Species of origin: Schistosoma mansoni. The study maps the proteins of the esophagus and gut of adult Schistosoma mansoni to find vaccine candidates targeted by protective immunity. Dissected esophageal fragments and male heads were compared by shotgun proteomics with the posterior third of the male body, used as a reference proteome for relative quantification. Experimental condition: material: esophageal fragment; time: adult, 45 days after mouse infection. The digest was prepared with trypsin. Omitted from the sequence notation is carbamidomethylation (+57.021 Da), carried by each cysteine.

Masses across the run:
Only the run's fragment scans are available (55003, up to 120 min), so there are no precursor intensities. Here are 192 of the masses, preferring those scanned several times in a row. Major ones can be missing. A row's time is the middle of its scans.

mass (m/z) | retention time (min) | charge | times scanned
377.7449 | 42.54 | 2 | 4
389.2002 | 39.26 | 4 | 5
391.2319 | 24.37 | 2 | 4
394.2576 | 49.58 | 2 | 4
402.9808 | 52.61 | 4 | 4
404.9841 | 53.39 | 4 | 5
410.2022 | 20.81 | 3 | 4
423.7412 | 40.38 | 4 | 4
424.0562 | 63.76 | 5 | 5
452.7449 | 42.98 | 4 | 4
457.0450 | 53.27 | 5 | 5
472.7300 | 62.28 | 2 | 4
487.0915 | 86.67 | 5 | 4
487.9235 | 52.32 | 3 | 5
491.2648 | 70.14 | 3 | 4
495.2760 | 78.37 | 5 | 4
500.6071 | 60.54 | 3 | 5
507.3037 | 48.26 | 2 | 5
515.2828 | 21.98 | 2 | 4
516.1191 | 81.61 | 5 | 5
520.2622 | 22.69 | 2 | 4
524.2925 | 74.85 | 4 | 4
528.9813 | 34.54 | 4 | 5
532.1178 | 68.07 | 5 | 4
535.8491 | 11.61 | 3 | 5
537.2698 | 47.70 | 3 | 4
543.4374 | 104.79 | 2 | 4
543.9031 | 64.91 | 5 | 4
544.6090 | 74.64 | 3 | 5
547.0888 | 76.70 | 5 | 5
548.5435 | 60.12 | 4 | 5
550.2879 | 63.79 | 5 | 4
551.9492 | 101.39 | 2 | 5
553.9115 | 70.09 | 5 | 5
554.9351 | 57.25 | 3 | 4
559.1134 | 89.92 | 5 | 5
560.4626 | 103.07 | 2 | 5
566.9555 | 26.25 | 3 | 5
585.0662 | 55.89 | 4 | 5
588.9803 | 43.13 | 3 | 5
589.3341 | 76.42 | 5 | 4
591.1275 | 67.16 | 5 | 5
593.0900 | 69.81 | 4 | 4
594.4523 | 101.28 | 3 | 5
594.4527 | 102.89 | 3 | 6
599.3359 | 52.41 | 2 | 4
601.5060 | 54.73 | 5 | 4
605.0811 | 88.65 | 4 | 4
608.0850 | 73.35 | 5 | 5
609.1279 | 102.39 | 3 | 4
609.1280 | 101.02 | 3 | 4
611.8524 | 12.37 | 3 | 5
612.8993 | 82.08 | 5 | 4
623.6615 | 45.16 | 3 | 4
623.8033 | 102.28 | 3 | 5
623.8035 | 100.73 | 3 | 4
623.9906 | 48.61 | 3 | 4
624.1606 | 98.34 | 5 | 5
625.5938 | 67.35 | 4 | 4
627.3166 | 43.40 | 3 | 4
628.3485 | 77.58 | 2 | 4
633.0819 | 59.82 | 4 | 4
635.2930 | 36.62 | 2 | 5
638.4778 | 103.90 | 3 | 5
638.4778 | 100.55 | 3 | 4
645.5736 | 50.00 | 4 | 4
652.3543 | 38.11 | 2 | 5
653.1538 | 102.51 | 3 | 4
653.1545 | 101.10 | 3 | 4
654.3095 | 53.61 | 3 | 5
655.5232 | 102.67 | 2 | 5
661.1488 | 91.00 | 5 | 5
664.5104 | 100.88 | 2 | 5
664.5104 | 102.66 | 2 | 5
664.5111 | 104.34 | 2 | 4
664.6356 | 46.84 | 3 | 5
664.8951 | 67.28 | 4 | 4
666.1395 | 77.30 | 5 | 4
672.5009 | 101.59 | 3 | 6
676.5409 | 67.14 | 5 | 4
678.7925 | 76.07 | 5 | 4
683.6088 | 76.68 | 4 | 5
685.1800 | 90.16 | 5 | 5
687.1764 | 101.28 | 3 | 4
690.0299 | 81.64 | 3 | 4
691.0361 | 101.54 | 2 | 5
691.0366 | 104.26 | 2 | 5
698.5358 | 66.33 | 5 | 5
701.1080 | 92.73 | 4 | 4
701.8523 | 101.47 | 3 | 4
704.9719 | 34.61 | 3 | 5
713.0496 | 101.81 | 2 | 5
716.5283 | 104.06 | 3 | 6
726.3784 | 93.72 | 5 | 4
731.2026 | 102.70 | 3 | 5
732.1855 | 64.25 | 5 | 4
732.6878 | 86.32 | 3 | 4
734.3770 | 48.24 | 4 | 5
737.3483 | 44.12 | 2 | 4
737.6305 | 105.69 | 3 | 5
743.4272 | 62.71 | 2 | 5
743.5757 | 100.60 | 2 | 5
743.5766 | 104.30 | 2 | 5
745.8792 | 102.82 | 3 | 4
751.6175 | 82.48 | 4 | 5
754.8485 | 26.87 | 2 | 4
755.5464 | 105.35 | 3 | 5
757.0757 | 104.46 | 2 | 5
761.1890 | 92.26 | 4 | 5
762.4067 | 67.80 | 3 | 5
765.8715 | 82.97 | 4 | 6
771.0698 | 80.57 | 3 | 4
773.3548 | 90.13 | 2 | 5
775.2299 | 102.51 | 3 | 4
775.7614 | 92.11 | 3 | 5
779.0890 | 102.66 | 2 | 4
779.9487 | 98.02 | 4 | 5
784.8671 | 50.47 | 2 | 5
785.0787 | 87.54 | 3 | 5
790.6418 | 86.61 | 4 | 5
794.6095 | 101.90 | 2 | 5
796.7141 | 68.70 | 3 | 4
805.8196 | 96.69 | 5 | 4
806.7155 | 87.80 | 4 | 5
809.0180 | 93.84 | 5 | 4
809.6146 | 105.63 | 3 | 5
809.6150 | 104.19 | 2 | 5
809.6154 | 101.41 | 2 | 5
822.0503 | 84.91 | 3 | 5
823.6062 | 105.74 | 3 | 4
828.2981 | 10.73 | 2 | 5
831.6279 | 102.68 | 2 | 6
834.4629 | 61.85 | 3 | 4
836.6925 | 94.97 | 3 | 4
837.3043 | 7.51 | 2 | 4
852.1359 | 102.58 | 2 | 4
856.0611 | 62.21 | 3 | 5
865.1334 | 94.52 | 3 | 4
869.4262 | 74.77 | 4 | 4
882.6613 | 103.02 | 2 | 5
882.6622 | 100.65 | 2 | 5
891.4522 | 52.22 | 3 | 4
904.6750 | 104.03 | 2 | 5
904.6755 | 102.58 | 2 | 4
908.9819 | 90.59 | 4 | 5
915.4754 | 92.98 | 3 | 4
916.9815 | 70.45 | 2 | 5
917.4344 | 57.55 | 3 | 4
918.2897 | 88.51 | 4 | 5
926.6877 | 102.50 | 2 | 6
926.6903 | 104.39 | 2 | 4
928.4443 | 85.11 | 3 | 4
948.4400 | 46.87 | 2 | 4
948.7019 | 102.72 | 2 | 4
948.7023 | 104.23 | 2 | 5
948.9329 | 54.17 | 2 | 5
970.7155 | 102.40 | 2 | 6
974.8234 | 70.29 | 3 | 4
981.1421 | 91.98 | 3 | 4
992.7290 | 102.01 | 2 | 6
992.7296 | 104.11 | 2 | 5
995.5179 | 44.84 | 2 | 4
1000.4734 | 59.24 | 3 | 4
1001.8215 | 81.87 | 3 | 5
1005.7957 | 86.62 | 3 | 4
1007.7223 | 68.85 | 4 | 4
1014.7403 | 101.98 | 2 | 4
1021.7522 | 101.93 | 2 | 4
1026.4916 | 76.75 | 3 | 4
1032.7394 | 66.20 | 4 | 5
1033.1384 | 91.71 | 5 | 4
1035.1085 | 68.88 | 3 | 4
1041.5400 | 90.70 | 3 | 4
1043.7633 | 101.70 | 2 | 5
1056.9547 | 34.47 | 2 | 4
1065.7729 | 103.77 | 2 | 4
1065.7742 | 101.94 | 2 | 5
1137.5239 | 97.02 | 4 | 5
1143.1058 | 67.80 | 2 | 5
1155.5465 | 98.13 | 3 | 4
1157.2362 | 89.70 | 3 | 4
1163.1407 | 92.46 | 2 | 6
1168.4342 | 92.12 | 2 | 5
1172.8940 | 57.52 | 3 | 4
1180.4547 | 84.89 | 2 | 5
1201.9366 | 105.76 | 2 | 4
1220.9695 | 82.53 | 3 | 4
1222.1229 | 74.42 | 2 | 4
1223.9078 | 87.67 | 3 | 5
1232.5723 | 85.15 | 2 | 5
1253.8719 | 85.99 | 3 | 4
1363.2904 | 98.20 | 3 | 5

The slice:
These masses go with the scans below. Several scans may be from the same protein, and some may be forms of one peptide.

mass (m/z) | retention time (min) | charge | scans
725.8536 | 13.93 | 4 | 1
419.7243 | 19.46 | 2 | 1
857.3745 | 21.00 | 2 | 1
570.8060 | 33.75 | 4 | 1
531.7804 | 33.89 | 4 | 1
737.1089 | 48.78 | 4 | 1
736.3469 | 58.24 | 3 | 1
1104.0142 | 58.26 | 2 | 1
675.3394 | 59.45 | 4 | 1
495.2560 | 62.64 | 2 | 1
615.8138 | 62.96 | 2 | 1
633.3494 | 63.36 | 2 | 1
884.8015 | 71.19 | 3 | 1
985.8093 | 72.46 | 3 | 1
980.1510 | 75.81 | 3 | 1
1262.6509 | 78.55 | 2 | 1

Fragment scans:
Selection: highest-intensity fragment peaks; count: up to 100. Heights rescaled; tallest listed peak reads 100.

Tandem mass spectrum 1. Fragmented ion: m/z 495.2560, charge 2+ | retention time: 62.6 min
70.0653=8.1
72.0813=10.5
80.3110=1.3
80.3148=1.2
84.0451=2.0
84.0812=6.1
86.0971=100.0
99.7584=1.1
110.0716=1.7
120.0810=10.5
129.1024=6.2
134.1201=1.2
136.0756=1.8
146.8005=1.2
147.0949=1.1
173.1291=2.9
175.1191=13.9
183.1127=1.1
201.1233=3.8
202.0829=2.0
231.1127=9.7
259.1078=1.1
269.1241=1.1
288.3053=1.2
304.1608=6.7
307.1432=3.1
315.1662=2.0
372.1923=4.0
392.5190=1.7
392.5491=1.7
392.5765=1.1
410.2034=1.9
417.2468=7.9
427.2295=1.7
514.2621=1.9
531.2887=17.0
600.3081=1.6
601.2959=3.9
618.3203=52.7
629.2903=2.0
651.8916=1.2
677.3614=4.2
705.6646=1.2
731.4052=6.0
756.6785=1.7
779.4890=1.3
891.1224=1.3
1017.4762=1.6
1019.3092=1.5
Labelled peaks: imm(L/I) at 86.0971; y5+ at 618.3203; y4+ at 531.2887; y1+ at 175.1191; imm(F) at 120.0810; a2+ at 231.1127; y3+ at 417.2468; y2+ at 304.1608; y6+ at 731.4052; b3+ at 372.1923; y5-NH3+ at 601.2959; int. LS at 201.1233; int. LS-CO at 173.1291; a1+ at 84.0451; int. SN at 202.0829; int. LSN at 315.1662; y4-NH3+ at 514.2621; y5-H2O+ at 600.3081; int. LS-H2O at 183.1127; b2+ at 259.1078
Putative IDs:
  (-17.03)-QFLSNLER (confident)

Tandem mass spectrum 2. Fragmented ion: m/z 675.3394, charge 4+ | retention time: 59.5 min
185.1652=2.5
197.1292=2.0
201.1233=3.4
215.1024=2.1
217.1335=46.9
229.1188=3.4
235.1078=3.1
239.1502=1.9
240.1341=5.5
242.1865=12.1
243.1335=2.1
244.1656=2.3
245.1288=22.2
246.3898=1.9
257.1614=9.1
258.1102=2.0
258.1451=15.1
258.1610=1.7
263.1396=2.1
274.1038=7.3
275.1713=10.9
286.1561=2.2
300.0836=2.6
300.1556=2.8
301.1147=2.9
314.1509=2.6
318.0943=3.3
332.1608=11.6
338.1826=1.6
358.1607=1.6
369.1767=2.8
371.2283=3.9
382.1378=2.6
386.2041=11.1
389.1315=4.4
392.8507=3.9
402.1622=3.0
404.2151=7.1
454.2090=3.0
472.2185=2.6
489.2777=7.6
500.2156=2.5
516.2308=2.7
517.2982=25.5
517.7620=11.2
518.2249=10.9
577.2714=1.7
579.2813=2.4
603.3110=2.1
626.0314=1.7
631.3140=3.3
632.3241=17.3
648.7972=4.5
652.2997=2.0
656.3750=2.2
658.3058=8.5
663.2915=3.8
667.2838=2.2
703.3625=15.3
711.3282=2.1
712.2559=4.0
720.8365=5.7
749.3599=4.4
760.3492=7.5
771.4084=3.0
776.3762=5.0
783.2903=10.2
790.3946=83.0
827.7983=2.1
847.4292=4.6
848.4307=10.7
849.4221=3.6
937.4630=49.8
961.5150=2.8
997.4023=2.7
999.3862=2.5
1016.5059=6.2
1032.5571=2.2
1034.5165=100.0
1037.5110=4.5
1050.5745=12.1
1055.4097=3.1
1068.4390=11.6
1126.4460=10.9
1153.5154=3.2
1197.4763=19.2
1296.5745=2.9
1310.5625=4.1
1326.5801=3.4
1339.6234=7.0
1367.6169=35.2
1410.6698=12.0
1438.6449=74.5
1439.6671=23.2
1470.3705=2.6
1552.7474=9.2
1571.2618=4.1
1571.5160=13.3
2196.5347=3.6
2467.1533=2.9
Labelled peaks: y9+ at 1034.5165; y7+ at 790.3946; y8+ at 937.4630; int. PF-CO at 217.1335; b12+ at 1367.6169; y4+ at 517.2982; int. PF at 245.1288; y5+ at 632.3241; y6+ at 703.3625; y2-NH3+ at 258.1451; b2+ at 242.1865; int. PFS at 332.1608; y9++ at 517.7620; b6++ at 386.2041; y2+ at 275.1713; int. PFSAD at 518.2249; y2-H2O+ at 257.1614; int. SAD at 274.1038; y3+ at 404.2151; a12+ at 1339.6234; y9-H2O+ at 1016.5059; b14++ at 776.3762; b8+ at 1037.5110; b11++ at 648.7972; b3+ at 371.2283; int. DL at 229.1188; int. DL-CO at 201.1233; int. FS at 235.1078; b6+ at 771.4084; b11+ at 1296.5745; int. ADL at 300.1556; int. DEH at 382.1378; int. PFS-H2O at 314.1509; int. WV at 286.1561; b5+ at 656.3750; int. LE at 243.1335; int. VD at 215.1024; b13-NH3++ at 711.3282; int. EQ at 258.1102; int. WV-CO at 258.1610; int. DLE at 358.1607
Putative IDs:
  IKEWVDEHDSGAAIIPFSADLEQK (confident)

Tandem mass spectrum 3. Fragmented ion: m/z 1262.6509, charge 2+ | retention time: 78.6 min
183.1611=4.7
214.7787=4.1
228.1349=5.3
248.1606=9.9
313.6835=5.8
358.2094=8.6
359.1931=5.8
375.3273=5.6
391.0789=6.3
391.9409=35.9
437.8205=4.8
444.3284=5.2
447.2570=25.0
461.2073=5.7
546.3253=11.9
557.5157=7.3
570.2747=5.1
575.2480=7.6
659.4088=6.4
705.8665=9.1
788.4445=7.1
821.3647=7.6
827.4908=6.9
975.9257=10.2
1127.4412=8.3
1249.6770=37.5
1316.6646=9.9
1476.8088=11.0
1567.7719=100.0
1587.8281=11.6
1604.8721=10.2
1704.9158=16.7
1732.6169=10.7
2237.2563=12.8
Labelled peaks: y11+ at 1249.6770; y4+ at 447.2570; y5+ at 546.3253; y14-NH3+ at 1587.8281; y13+ at 1476.8088; y14+ at 1604.8721; y2+ at 248.1606; y3-H2O+ at 358.2094; b8+ at 821.3647; y7+ at 788.4445; y6+ at 659.4088; y3-NH3+ at 359.1931
Putative IDs:
  AVESYDGVVQNISFVQEIVAQTK (fairly confident)

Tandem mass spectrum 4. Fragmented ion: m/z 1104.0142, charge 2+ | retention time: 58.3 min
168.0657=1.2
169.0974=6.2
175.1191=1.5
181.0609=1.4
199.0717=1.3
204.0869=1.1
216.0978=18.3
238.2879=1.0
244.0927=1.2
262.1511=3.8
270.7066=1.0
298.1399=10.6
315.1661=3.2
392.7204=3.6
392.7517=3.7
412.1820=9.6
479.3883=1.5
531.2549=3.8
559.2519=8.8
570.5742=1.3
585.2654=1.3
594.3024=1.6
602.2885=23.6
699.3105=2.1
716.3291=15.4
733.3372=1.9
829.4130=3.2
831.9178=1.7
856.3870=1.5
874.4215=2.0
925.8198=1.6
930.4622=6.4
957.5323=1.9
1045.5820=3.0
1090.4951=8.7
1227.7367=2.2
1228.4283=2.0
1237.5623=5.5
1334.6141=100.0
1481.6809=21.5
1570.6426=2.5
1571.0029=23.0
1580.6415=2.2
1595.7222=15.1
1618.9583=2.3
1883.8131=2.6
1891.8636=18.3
Labelled peaks: y11+ at 1334.6141; y5+ at 602.2885; y12+ at 1481.6809; b2+ at 216.0978; y6+ at 716.3291; y13+ at 1595.7222; b3-NH3+ at 298.1399; int. PAEN at 412.1820; int. PAENF at 559.2519; y9+ at 1090.4951; y8+ at 930.4622; int. PA at 169.0974; y10+ at 1237.5623; y2+ at 262.1511; b3+ at 315.1661; y7+ at 829.4130; y6-NH3+ at 699.3105; int. PFCTIN at 733.3372; y1+ at 175.1191; b8-NH3+ at 856.3870; y5-NH3+ at 585.2654; b2-NH3+ at 199.0717; int. EN at 244.0927
Putative IDs:
  SQVPAENFPFCTINPNESR (confident)

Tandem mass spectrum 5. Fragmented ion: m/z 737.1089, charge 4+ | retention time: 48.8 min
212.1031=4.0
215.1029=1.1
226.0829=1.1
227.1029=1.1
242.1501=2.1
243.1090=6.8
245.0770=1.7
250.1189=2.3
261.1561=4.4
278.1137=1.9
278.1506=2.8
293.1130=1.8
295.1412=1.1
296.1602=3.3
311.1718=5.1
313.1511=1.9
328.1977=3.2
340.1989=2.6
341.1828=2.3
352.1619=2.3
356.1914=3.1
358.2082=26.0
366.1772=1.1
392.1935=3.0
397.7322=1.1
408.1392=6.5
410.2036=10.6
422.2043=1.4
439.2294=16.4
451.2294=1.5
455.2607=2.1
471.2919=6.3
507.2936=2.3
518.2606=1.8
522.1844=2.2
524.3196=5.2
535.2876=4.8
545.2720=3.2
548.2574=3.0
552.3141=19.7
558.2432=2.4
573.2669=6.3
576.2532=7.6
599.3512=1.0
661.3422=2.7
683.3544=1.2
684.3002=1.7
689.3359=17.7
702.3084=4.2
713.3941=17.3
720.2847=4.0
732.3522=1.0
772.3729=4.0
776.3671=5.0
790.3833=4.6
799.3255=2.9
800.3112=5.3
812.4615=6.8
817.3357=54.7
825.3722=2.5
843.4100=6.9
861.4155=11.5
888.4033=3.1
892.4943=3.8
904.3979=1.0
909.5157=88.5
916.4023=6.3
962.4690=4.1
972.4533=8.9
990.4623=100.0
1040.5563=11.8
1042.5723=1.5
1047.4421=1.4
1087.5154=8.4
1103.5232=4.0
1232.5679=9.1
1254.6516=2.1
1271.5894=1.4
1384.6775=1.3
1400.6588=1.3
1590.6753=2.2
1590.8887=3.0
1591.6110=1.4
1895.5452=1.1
Labelled peaks: b9+ at 990.4623; y8+ at 909.5157; y3+ at 358.2082; int. PVNQL at 552.3141; b6+ at 689.3359; y6+ at 713.3941; int. SHIT at 439.2294; y9+ at 1040.5563; b8+ at 861.4155; int. PPTN at 410.2036; b9-H2O+ at 972.4533; b10+ at 1087.5154; b5+ at 576.2532; b8-H2O+ at 843.4100; int. NQ at 243.1090; y7+ at 812.4615; int. YED at 408.1392; y4+ at 471.2919; int. PPTNY at 573.2669; int. PVN at 311.1718; b7+ at 790.3833; y2+ at 261.1561; int. PPTNYE at 702.3084; a9+ at 962.4690; b7-H2O+ at 772.3729; int. PTNYED at 720.2847; int. PN at 212.1031; y8-NH3+ at 892.4943; int. PPT at 296.1602; int. NQL at 356.1914; a5+ at 548.2574; int. PPT-H2O at 278.1506; a6+ at 661.3422; y3-H2O+ at 340.1989; b5-H2O+ at 558.2432; y3-NH3+ at 341.1828; int. NY-CO at 250.1189; b3+ at 352.1619; int. NYED at 522.1844; int. QL at 242.1501; y11+ at 1254.6516; y8++ at 455.2607; int. NY at 278.1137; int. PTN at 313.1511; int. YE at 293.1130; int. ED at 245.0770; b8-H2O++ at 422.2043; b2+ at 215.1029; int. EP at 227.1029; int. PTN-H2O at 295.1412; y5+ at 599.3512
Putative IDs:
  VDHSHITAEPPTNYEDVMPVNQLPNK (confident)

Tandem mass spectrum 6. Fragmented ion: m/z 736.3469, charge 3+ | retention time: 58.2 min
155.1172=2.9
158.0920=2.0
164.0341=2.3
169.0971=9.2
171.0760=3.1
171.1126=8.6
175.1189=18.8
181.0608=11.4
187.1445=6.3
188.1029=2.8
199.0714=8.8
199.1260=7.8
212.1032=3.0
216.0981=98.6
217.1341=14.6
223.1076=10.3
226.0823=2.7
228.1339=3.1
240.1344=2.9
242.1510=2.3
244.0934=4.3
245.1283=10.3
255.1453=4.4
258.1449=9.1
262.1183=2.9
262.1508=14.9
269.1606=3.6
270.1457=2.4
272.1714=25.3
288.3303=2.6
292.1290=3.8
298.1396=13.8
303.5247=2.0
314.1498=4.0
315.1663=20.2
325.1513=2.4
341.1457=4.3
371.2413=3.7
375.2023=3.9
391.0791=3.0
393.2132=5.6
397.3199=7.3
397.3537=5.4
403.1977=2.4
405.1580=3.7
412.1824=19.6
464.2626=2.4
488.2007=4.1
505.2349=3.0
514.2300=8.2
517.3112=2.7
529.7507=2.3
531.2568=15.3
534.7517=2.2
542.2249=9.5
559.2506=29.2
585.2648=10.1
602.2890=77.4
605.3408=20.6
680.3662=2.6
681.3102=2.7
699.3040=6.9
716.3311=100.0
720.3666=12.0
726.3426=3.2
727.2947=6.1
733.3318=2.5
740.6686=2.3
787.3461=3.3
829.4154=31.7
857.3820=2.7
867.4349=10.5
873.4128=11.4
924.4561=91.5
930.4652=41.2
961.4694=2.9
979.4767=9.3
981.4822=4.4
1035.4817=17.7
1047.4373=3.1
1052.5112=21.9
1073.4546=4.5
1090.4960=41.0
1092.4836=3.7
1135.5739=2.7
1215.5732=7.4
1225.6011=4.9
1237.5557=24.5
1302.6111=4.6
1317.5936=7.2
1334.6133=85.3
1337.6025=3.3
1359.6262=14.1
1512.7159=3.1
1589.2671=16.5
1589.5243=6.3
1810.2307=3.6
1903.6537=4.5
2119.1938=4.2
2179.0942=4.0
The same neutral mass as scan 4, at another charge and at about the same time. Recurring here: that scan's y2+, y5+, y6+, y7+, y8+, y9+, y10+ and y11+.
Labelled peaks: y6+ at 716.3311; b2+ at 216.0981; y11+ at 1334.6133; y5+ at 602.2890; y8+ at 930.4652; y9+ at 1090.4960; y7+ at 829.4154; int. PAENF at 559.2506; y10+ at 1237.5557; b3+ at 315.1663; int. PAEN at 412.1824; y1+ at 175.1189; y2+ at 262.1508; int. FP-CO at 217.1341; b3-NH3+ at 298.1396; b8+ at 873.4128; int. FP at 245.1283; y5-NH3+ at 585.2648; int. PA at 169.0971; b2-NH3+ at 199.0714; y11-NH3+ at 1317.5936; y6-NH3+ at 699.3040; int. PNE at 341.1457; int. EN at 244.0934; int. PFC at 405.1580; b7+ at 726.3426; int. QV at 228.1339; y4+ at 505.2349; int. NP at 212.1032; int. NF at 262.1183; a2+ at 188.1029; int. EN-H2O at 226.0823; int. PFCTIN at 733.3318; y1-NH3+ at 158.0920
Putative IDs:
  SQVPAENFPFCTINPNESR (confident)

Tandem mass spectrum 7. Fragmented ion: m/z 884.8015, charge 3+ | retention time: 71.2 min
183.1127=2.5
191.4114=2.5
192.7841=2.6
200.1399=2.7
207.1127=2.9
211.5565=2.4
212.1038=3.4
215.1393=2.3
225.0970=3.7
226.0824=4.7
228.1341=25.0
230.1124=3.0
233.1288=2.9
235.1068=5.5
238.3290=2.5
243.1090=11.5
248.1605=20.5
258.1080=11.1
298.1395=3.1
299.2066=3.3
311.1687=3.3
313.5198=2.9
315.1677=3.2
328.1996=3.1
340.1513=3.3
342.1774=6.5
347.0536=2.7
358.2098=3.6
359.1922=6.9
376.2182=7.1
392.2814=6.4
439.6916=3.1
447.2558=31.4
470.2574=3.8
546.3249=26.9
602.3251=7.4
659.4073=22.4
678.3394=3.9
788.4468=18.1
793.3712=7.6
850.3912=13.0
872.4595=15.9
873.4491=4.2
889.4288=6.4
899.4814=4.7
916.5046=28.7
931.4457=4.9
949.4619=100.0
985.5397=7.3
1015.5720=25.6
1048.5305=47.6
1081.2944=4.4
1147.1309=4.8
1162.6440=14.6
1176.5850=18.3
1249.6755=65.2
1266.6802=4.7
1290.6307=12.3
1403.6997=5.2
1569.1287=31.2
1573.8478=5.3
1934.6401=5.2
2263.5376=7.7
Relative to scan 3, the neutral mass is about 128.10 Da heavier. The peaks in common include that scan's y2+, y4+, y5+, y6+, y7+ and y11+. Shifted by that mass: that scan's b8+ to 949.4619 (b9+ here).
Labelled peaks: b9+ at 949.4619; y11+ at 1249.6755; b10+ at 1048.5305; y4+ at 447.2558; y8+ at 916.5046; y5+ at 546.3249; y9+ at 1015.5720; int. VQ at 228.1341; y6+ at 659.4073; y2+ at 248.1605; b11+ at 1176.5850; y7+ at 788.4468; y10+ at 1162.6440; b8+ at 850.3912; b12+ at 1290.6307; int. QN at 243.1090; int. QE at 258.1080; b7+ at 793.3712; y3+ at 376.2182; y3-NH3+ at 359.1922; int. VQN at 342.1774; int. SF at 235.1068; b13+ at 1403.6997; b9-H2O+ at 931.4457; y8-NH3+ at 899.4814; b6+ at 678.3394; int. VQEI at 470.2574; y3-H2O+ at 358.2098; int. QT-H2O at 212.1038; b3+ at 299.2066; int. NIS at 315.1677; int. QT at 230.1124; int. SF-CO at 207.1127; b2+ at 200.1399; b2-NH3+ at 183.1127
Putative IDs:
  KAVESYDGVVQNISFVQEIVAQTK (confident)

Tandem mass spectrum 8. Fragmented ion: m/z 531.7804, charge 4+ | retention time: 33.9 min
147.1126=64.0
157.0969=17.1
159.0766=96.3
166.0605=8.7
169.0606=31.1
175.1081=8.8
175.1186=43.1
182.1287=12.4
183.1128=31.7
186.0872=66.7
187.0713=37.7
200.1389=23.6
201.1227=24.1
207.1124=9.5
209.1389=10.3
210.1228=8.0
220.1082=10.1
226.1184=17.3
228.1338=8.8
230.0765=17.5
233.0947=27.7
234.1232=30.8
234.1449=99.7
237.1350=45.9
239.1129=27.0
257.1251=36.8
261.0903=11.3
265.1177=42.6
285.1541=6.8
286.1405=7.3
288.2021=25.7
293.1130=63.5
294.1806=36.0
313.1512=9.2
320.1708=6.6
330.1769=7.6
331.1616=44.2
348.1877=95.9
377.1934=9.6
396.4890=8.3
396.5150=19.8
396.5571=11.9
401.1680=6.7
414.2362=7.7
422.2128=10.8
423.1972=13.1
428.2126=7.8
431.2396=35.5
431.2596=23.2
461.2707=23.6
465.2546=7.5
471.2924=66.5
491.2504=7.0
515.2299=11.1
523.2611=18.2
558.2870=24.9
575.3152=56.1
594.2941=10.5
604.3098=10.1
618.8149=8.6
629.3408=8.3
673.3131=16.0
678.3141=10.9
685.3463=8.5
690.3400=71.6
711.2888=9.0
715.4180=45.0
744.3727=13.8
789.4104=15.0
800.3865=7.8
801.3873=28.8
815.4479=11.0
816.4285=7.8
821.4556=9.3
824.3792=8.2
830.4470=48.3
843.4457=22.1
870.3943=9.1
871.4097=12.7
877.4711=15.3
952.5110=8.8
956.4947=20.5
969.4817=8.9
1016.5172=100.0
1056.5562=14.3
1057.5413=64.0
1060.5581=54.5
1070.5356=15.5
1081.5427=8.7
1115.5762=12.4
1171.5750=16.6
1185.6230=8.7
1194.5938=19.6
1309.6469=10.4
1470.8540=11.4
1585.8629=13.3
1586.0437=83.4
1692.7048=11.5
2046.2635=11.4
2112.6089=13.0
Labelled peaks: y2+ at 234.1449; y3+ at 348.1877; y6+ at 690.3400; y1+ at 147.1126; y5+ at 575.3152; y3-NH3+ at 331.1616; b3+ at 257.1251; b3-H2O+ at 239.1129; y5-NH3+ at 558.2870; y4+ at 461.2707; y6-NH3+ at 673.3131; y7+ at 789.4104; int. GQVH at 422.2128; b6+ at 594.2941; b12++ at 618.8149; int. VVDN at 428.2126; y15++ at 816.4285; y3-H2O+ at 330.1769; int. GQV at 285.1541
Putative IDs:
  AGQVHTGFNRPAVVDNINSK (confident)

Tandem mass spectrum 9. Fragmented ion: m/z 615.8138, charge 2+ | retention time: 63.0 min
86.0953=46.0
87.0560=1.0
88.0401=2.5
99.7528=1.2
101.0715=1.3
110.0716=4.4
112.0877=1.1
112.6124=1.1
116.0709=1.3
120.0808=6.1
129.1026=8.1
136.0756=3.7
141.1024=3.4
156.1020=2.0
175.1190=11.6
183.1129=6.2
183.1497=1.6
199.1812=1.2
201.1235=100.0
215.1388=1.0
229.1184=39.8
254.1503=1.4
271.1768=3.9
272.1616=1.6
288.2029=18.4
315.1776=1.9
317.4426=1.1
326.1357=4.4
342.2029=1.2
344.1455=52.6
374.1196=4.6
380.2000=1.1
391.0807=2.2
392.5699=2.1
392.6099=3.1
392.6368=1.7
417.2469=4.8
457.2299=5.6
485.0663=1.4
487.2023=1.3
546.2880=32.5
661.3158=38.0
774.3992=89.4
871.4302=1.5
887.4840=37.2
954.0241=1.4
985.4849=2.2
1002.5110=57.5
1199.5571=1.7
Labelled peaks: a2+ at 201.1235; y6+ at 774.3992; y8+ at 1002.5110; b3+ at 344.1455; imm(L/I) at 86.0953; b2+ at 229.1184; y5+ at 661.3158; y7+ at 887.4840; y4+ at 546.2880; y2+ at 288.2029; y1+ at 175.1190; b4+ at 457.2299; y3+ at 417.2469; int. DEE at 374.1196; b3-H2O+ at 326.1357; y2-NH3+ at 271.1768; a1+ at 88.0401; y8-NH3+ at 985.4849; int. IDEE at 487.2023; int. LDI at 342.2029; imm(R-NH3) at 112.0877
Putative IDs:
  DLDIIDEELR (confident)

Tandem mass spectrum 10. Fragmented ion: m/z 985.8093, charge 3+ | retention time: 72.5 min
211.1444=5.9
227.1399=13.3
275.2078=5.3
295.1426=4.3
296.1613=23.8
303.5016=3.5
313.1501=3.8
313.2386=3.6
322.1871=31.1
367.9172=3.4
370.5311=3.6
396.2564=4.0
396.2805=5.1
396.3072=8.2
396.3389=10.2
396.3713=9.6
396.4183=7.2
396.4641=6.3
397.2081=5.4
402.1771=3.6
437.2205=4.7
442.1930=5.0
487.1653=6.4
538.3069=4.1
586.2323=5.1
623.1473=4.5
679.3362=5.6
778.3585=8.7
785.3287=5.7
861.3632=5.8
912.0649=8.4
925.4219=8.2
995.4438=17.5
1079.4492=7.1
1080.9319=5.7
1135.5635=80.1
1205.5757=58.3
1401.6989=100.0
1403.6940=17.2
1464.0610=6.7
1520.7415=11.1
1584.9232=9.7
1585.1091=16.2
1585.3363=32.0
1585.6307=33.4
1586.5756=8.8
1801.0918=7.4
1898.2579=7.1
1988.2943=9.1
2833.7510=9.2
Labelled peaks: y12+ at 1401.6989; y10+ at 1205.5757; y2+ at 322.1871; y8+ at 995.4438; y5+ at 679.3362; y3+ at 437.2205
Putative IDs:
  TVATSTFNLM(+15.99)N(+0.98)GNSVPVPLSNDLEDFR (doubtful)
  TVATSTFN(+0.98)LM(+15.99)NGNSVPVPLSNDLEDFR (doubtful)
  TVATSTFNLM(+15.99)NGN(+0.98)SVPVPLSNDLEDFR (doubtful)
  TVATSTFNLM(+15.99)NGNSVPVPLSNDLEDFR via the M+1 peak (doubtful)
Deamidation and a 13C precursor both add about 1 Da.

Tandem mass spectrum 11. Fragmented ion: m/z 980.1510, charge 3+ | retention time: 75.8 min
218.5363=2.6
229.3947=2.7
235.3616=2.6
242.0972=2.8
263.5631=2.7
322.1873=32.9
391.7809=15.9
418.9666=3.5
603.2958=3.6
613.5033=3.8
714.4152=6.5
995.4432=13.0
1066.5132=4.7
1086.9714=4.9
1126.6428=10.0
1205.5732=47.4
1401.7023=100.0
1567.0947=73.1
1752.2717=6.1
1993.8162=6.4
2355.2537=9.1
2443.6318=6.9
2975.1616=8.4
Labelled peaks: y12+ at 1401.7023; y10+ at 1205.5732; y2+ at 322.1873; y8+ at 995.4432; b10+ at 1066.5132; y10++ at 603.2958
Putative IDs:
  TVATSTFNLMNGNSVPVPLSNDLEDFR (tentative)

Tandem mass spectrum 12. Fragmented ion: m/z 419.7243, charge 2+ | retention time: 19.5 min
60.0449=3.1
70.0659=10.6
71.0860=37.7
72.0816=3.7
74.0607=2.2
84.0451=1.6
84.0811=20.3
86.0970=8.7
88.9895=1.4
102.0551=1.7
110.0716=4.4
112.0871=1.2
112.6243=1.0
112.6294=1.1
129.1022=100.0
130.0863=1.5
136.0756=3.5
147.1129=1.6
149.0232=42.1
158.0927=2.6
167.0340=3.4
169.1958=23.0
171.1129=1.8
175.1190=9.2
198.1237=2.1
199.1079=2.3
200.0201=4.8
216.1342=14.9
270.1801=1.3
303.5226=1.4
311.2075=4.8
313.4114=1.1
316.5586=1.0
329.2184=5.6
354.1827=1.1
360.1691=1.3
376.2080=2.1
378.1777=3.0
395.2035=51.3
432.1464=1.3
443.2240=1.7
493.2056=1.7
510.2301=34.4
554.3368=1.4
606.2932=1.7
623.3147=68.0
Labelled peaks: y5+ at 623.3147; y3+ at 395.2035; y4+ at 510.2301; imm(K-NH3) at 84.0811; b2+ at 216.1342; y1+ at 175.1190; imm(L/I) at 86.0970; b3+ at 329.2184; b3-H2O+ at 311.2075; imm(Y) at 136.0756; a1+ at 60.0449; y3-NH3+ at 378.1777; y1-NH3+ at 158.0927; b2-NH3+ at 199.1079; b2-H2O+ at 198.1237; y6++ at 376.2080; y5-NH3+ at 606.2932; y4-NH3+ at 493.2056; imm(R-NH3) at 112.0871
Putative IDs:
  SKLDGYR (confident)

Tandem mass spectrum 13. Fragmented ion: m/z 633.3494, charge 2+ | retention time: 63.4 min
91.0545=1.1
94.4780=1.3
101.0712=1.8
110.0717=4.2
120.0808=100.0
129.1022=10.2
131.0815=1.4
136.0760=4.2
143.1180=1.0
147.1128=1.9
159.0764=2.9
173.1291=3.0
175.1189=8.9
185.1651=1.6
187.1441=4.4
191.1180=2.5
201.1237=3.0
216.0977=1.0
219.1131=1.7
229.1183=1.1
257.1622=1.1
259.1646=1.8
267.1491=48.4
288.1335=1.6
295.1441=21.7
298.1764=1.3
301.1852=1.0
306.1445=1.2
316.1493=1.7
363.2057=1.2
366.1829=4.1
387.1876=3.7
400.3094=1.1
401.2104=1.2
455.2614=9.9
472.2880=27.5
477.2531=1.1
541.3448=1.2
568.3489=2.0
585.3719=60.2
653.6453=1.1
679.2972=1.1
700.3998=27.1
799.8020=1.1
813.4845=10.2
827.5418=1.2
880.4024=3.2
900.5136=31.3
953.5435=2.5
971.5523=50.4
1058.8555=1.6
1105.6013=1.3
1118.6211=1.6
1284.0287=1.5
Labelled peaks: imm(F) at 120.0808; y5+ at 585.3719; y9+ at 971.5523; a2+ at 267.1491; y8+ at 900.5136; y4+ at 472.2880; y6+ at 700.3998; b2+ at 295.1441; y7+ at 813.4845; y4-NH3+ at 455.2614; y1+ at 175.1189; b3+ at 366.1829; int. ASLD at 387.1876; int. SL at 201.1237; int. SL-CO at 173.1291; int. AS at 159.0764; int. FA-CO at 191.1180; y9-H2O+ at 953.5435; y5-NH3+ at 568.3489; int. FA at 219.1131; int. SLD at 316.1493; y10+ at 1118.6211; int. FAS-H2O at 288.1335; int. AS-CO at 131.0815; int. PTV at 298.1764; int. FAS at 306.1445; y2-NH3+ at 257.1622; int. LD at 229.1183
Putative IDs:
  FFASLDIPTVR (confident)

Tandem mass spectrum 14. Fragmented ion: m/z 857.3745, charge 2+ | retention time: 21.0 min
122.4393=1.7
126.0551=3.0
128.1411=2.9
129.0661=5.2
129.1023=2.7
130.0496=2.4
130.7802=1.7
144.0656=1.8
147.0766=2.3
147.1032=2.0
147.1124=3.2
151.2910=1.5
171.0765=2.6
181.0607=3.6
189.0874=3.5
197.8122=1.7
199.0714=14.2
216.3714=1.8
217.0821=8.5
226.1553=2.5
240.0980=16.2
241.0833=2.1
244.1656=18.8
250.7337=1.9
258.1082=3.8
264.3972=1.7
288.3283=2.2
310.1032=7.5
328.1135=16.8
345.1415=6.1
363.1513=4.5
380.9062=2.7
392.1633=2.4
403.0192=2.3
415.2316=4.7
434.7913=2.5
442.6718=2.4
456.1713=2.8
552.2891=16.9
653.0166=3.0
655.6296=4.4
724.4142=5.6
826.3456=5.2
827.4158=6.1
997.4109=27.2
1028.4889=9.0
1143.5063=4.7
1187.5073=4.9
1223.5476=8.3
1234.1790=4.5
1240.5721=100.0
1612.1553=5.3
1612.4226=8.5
Labelled peaks: y11+ at 1240.5721; y2+ at 244.1656; y5+ at 552.2891; b3-H2O+ at 328.1135; int. EQ-H2O at 240.0980; b2-H2O+ at 199.0714; y9+ at 1028.4889; b2+ at 217.0821; y11-NH3+ at 1223.5476; int. SEQ at 345.1415; y7+ at 827.4158; y4+ at 415.2316; int. EQ at 258.1082; a2+ at 189.0874; y1+ at 147.1124; b4-H2O+ at 456.1713; y1-H2O+ at 129.1023; y2-H2O+ at 226.1553
Putative IDs:
  ESEQPDSNFQHGNPK (confident)

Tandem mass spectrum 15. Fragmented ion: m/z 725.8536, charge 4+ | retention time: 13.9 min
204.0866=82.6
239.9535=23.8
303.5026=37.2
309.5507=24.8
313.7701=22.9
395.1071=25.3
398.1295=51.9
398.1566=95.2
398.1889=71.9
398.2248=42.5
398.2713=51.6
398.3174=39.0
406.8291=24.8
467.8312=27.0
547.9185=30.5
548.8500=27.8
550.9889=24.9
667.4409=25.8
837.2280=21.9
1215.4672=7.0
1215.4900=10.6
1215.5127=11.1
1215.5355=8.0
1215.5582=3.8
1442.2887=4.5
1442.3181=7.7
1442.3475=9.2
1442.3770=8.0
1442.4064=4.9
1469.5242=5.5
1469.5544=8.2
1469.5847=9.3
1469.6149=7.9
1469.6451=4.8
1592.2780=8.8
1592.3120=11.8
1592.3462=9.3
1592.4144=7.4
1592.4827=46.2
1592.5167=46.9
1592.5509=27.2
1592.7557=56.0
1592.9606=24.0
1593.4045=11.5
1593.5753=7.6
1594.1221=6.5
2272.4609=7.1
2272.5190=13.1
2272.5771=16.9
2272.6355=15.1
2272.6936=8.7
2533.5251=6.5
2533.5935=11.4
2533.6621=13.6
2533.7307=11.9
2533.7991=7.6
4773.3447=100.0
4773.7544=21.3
Labelled peaks: none
Putative IDs: not identified

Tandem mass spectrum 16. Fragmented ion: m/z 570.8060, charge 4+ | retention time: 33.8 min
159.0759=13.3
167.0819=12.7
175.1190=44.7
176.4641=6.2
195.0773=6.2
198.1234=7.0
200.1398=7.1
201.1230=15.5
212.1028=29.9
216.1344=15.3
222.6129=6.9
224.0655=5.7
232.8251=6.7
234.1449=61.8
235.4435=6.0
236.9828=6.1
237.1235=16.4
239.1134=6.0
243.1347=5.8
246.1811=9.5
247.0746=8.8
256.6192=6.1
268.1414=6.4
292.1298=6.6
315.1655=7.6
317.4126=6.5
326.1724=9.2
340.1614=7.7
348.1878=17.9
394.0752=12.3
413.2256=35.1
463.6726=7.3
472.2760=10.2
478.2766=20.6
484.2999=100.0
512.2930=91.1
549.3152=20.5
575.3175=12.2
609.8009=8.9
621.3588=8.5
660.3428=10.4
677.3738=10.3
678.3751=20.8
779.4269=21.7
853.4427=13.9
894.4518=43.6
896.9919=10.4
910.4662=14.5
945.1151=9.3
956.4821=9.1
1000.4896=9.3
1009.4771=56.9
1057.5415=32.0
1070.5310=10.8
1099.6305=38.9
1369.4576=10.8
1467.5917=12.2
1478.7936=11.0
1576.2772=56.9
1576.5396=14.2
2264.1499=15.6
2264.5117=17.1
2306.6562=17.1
Compared with scan 8, this peptide measures about 156.10 Da heavier. Shared peaks include that scan's y2+, y3+ and y5+. Moved by the same mass: that scan's b3+ to 413.2256 (b4+ here).
Labelled peaks: a5+ at 484.2999; b5+ at 512.2930; y2+ at 234.1449; b4+ at 413.2256; y3+ at 348.1878; y2-H2O+ at 216.1344; b17++ at 910.4662; b16++ at 853.4427; y5+ at 575.3175; int. INS at 315.1655; b3-NH3+ at 268.1414
Putative IDs:
  RAGQVHTGFNRPAVVDNINSK (fairly confident)

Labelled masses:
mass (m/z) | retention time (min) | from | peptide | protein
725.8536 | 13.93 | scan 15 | no label | -
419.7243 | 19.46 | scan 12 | SKLDGYR | Caprin-1 (G4VEP8)
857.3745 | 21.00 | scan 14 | ESEQPDSNFQHGNPK | Caprin-1 (G4VEP8)
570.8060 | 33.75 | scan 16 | RAGQVHTGFNRPAVVDNINSK | Caprin-1 (G4VEP8)
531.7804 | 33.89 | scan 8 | AGQVHTGFNRPAVVDNINSK | Caprin-1 (G4VEP8)
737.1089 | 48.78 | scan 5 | VDHSHITAEPPTNYEDVMPVNQLPNK | Caprin-1 (G4VEP8)
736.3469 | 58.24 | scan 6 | SQVPAENFPFCTINPNESR | Obg-like ATPase 1 (G4VSL7)
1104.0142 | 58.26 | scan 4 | SQVPAENFPFCTINPNESR | Obg-like ATPase 1 (G4VSL7)
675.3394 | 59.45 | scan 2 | IKEWVDEHDSGAAIIPFSADLEQK | Obg-like ATPase 1 (G4VSL7)
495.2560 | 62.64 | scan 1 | (-17.03)-QFLSNLER | Caprin-1 (G4VEP8)
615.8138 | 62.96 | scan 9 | DLDIIDEELR | Obg-like ATPase 1 (G4VSL7)
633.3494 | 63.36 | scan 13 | FFASLDIPTVR | Caprin-1 (G4VEP8)
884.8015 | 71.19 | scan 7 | KAVESYDGVVQNISFVQEIVAQTK | Caprin-1 (G4VEP8)
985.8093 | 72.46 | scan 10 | TVATSTFNLM(+15.99)N(+0.98)GNSVPVPLSNDLEDFR (only a guess) | Caprin-1 (G4VEP8), if the peptide is right
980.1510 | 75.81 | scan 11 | TVATSTFNLMNGNSVPVPLSNDLEDFR (uncertain) | Caprin-1 (G4VEP8), if the peptide is right
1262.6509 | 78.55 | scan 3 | AVESYDGVVQNISFVQEIVAQTK | Caprin-1 (G4VEP8)

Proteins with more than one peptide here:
- Scans 1, 3, 5, 7, 8, 12, 13, 14 and 16: 9 peptides of Caprin-1 (G4VEP8). These scans cover residues 13-20, 30-36, 51-74, 112-122, 305-330, 417-437 and 449-463 of its 517 residues. Scans 10 and 11 may belong here too.
- Scans 2, 4, 6 and 9: 3 peptides of Obg-like ATPase 1 (G4VSL7). These scans cover residues 44-62, 143-152 and 245-268 of its 396 residues.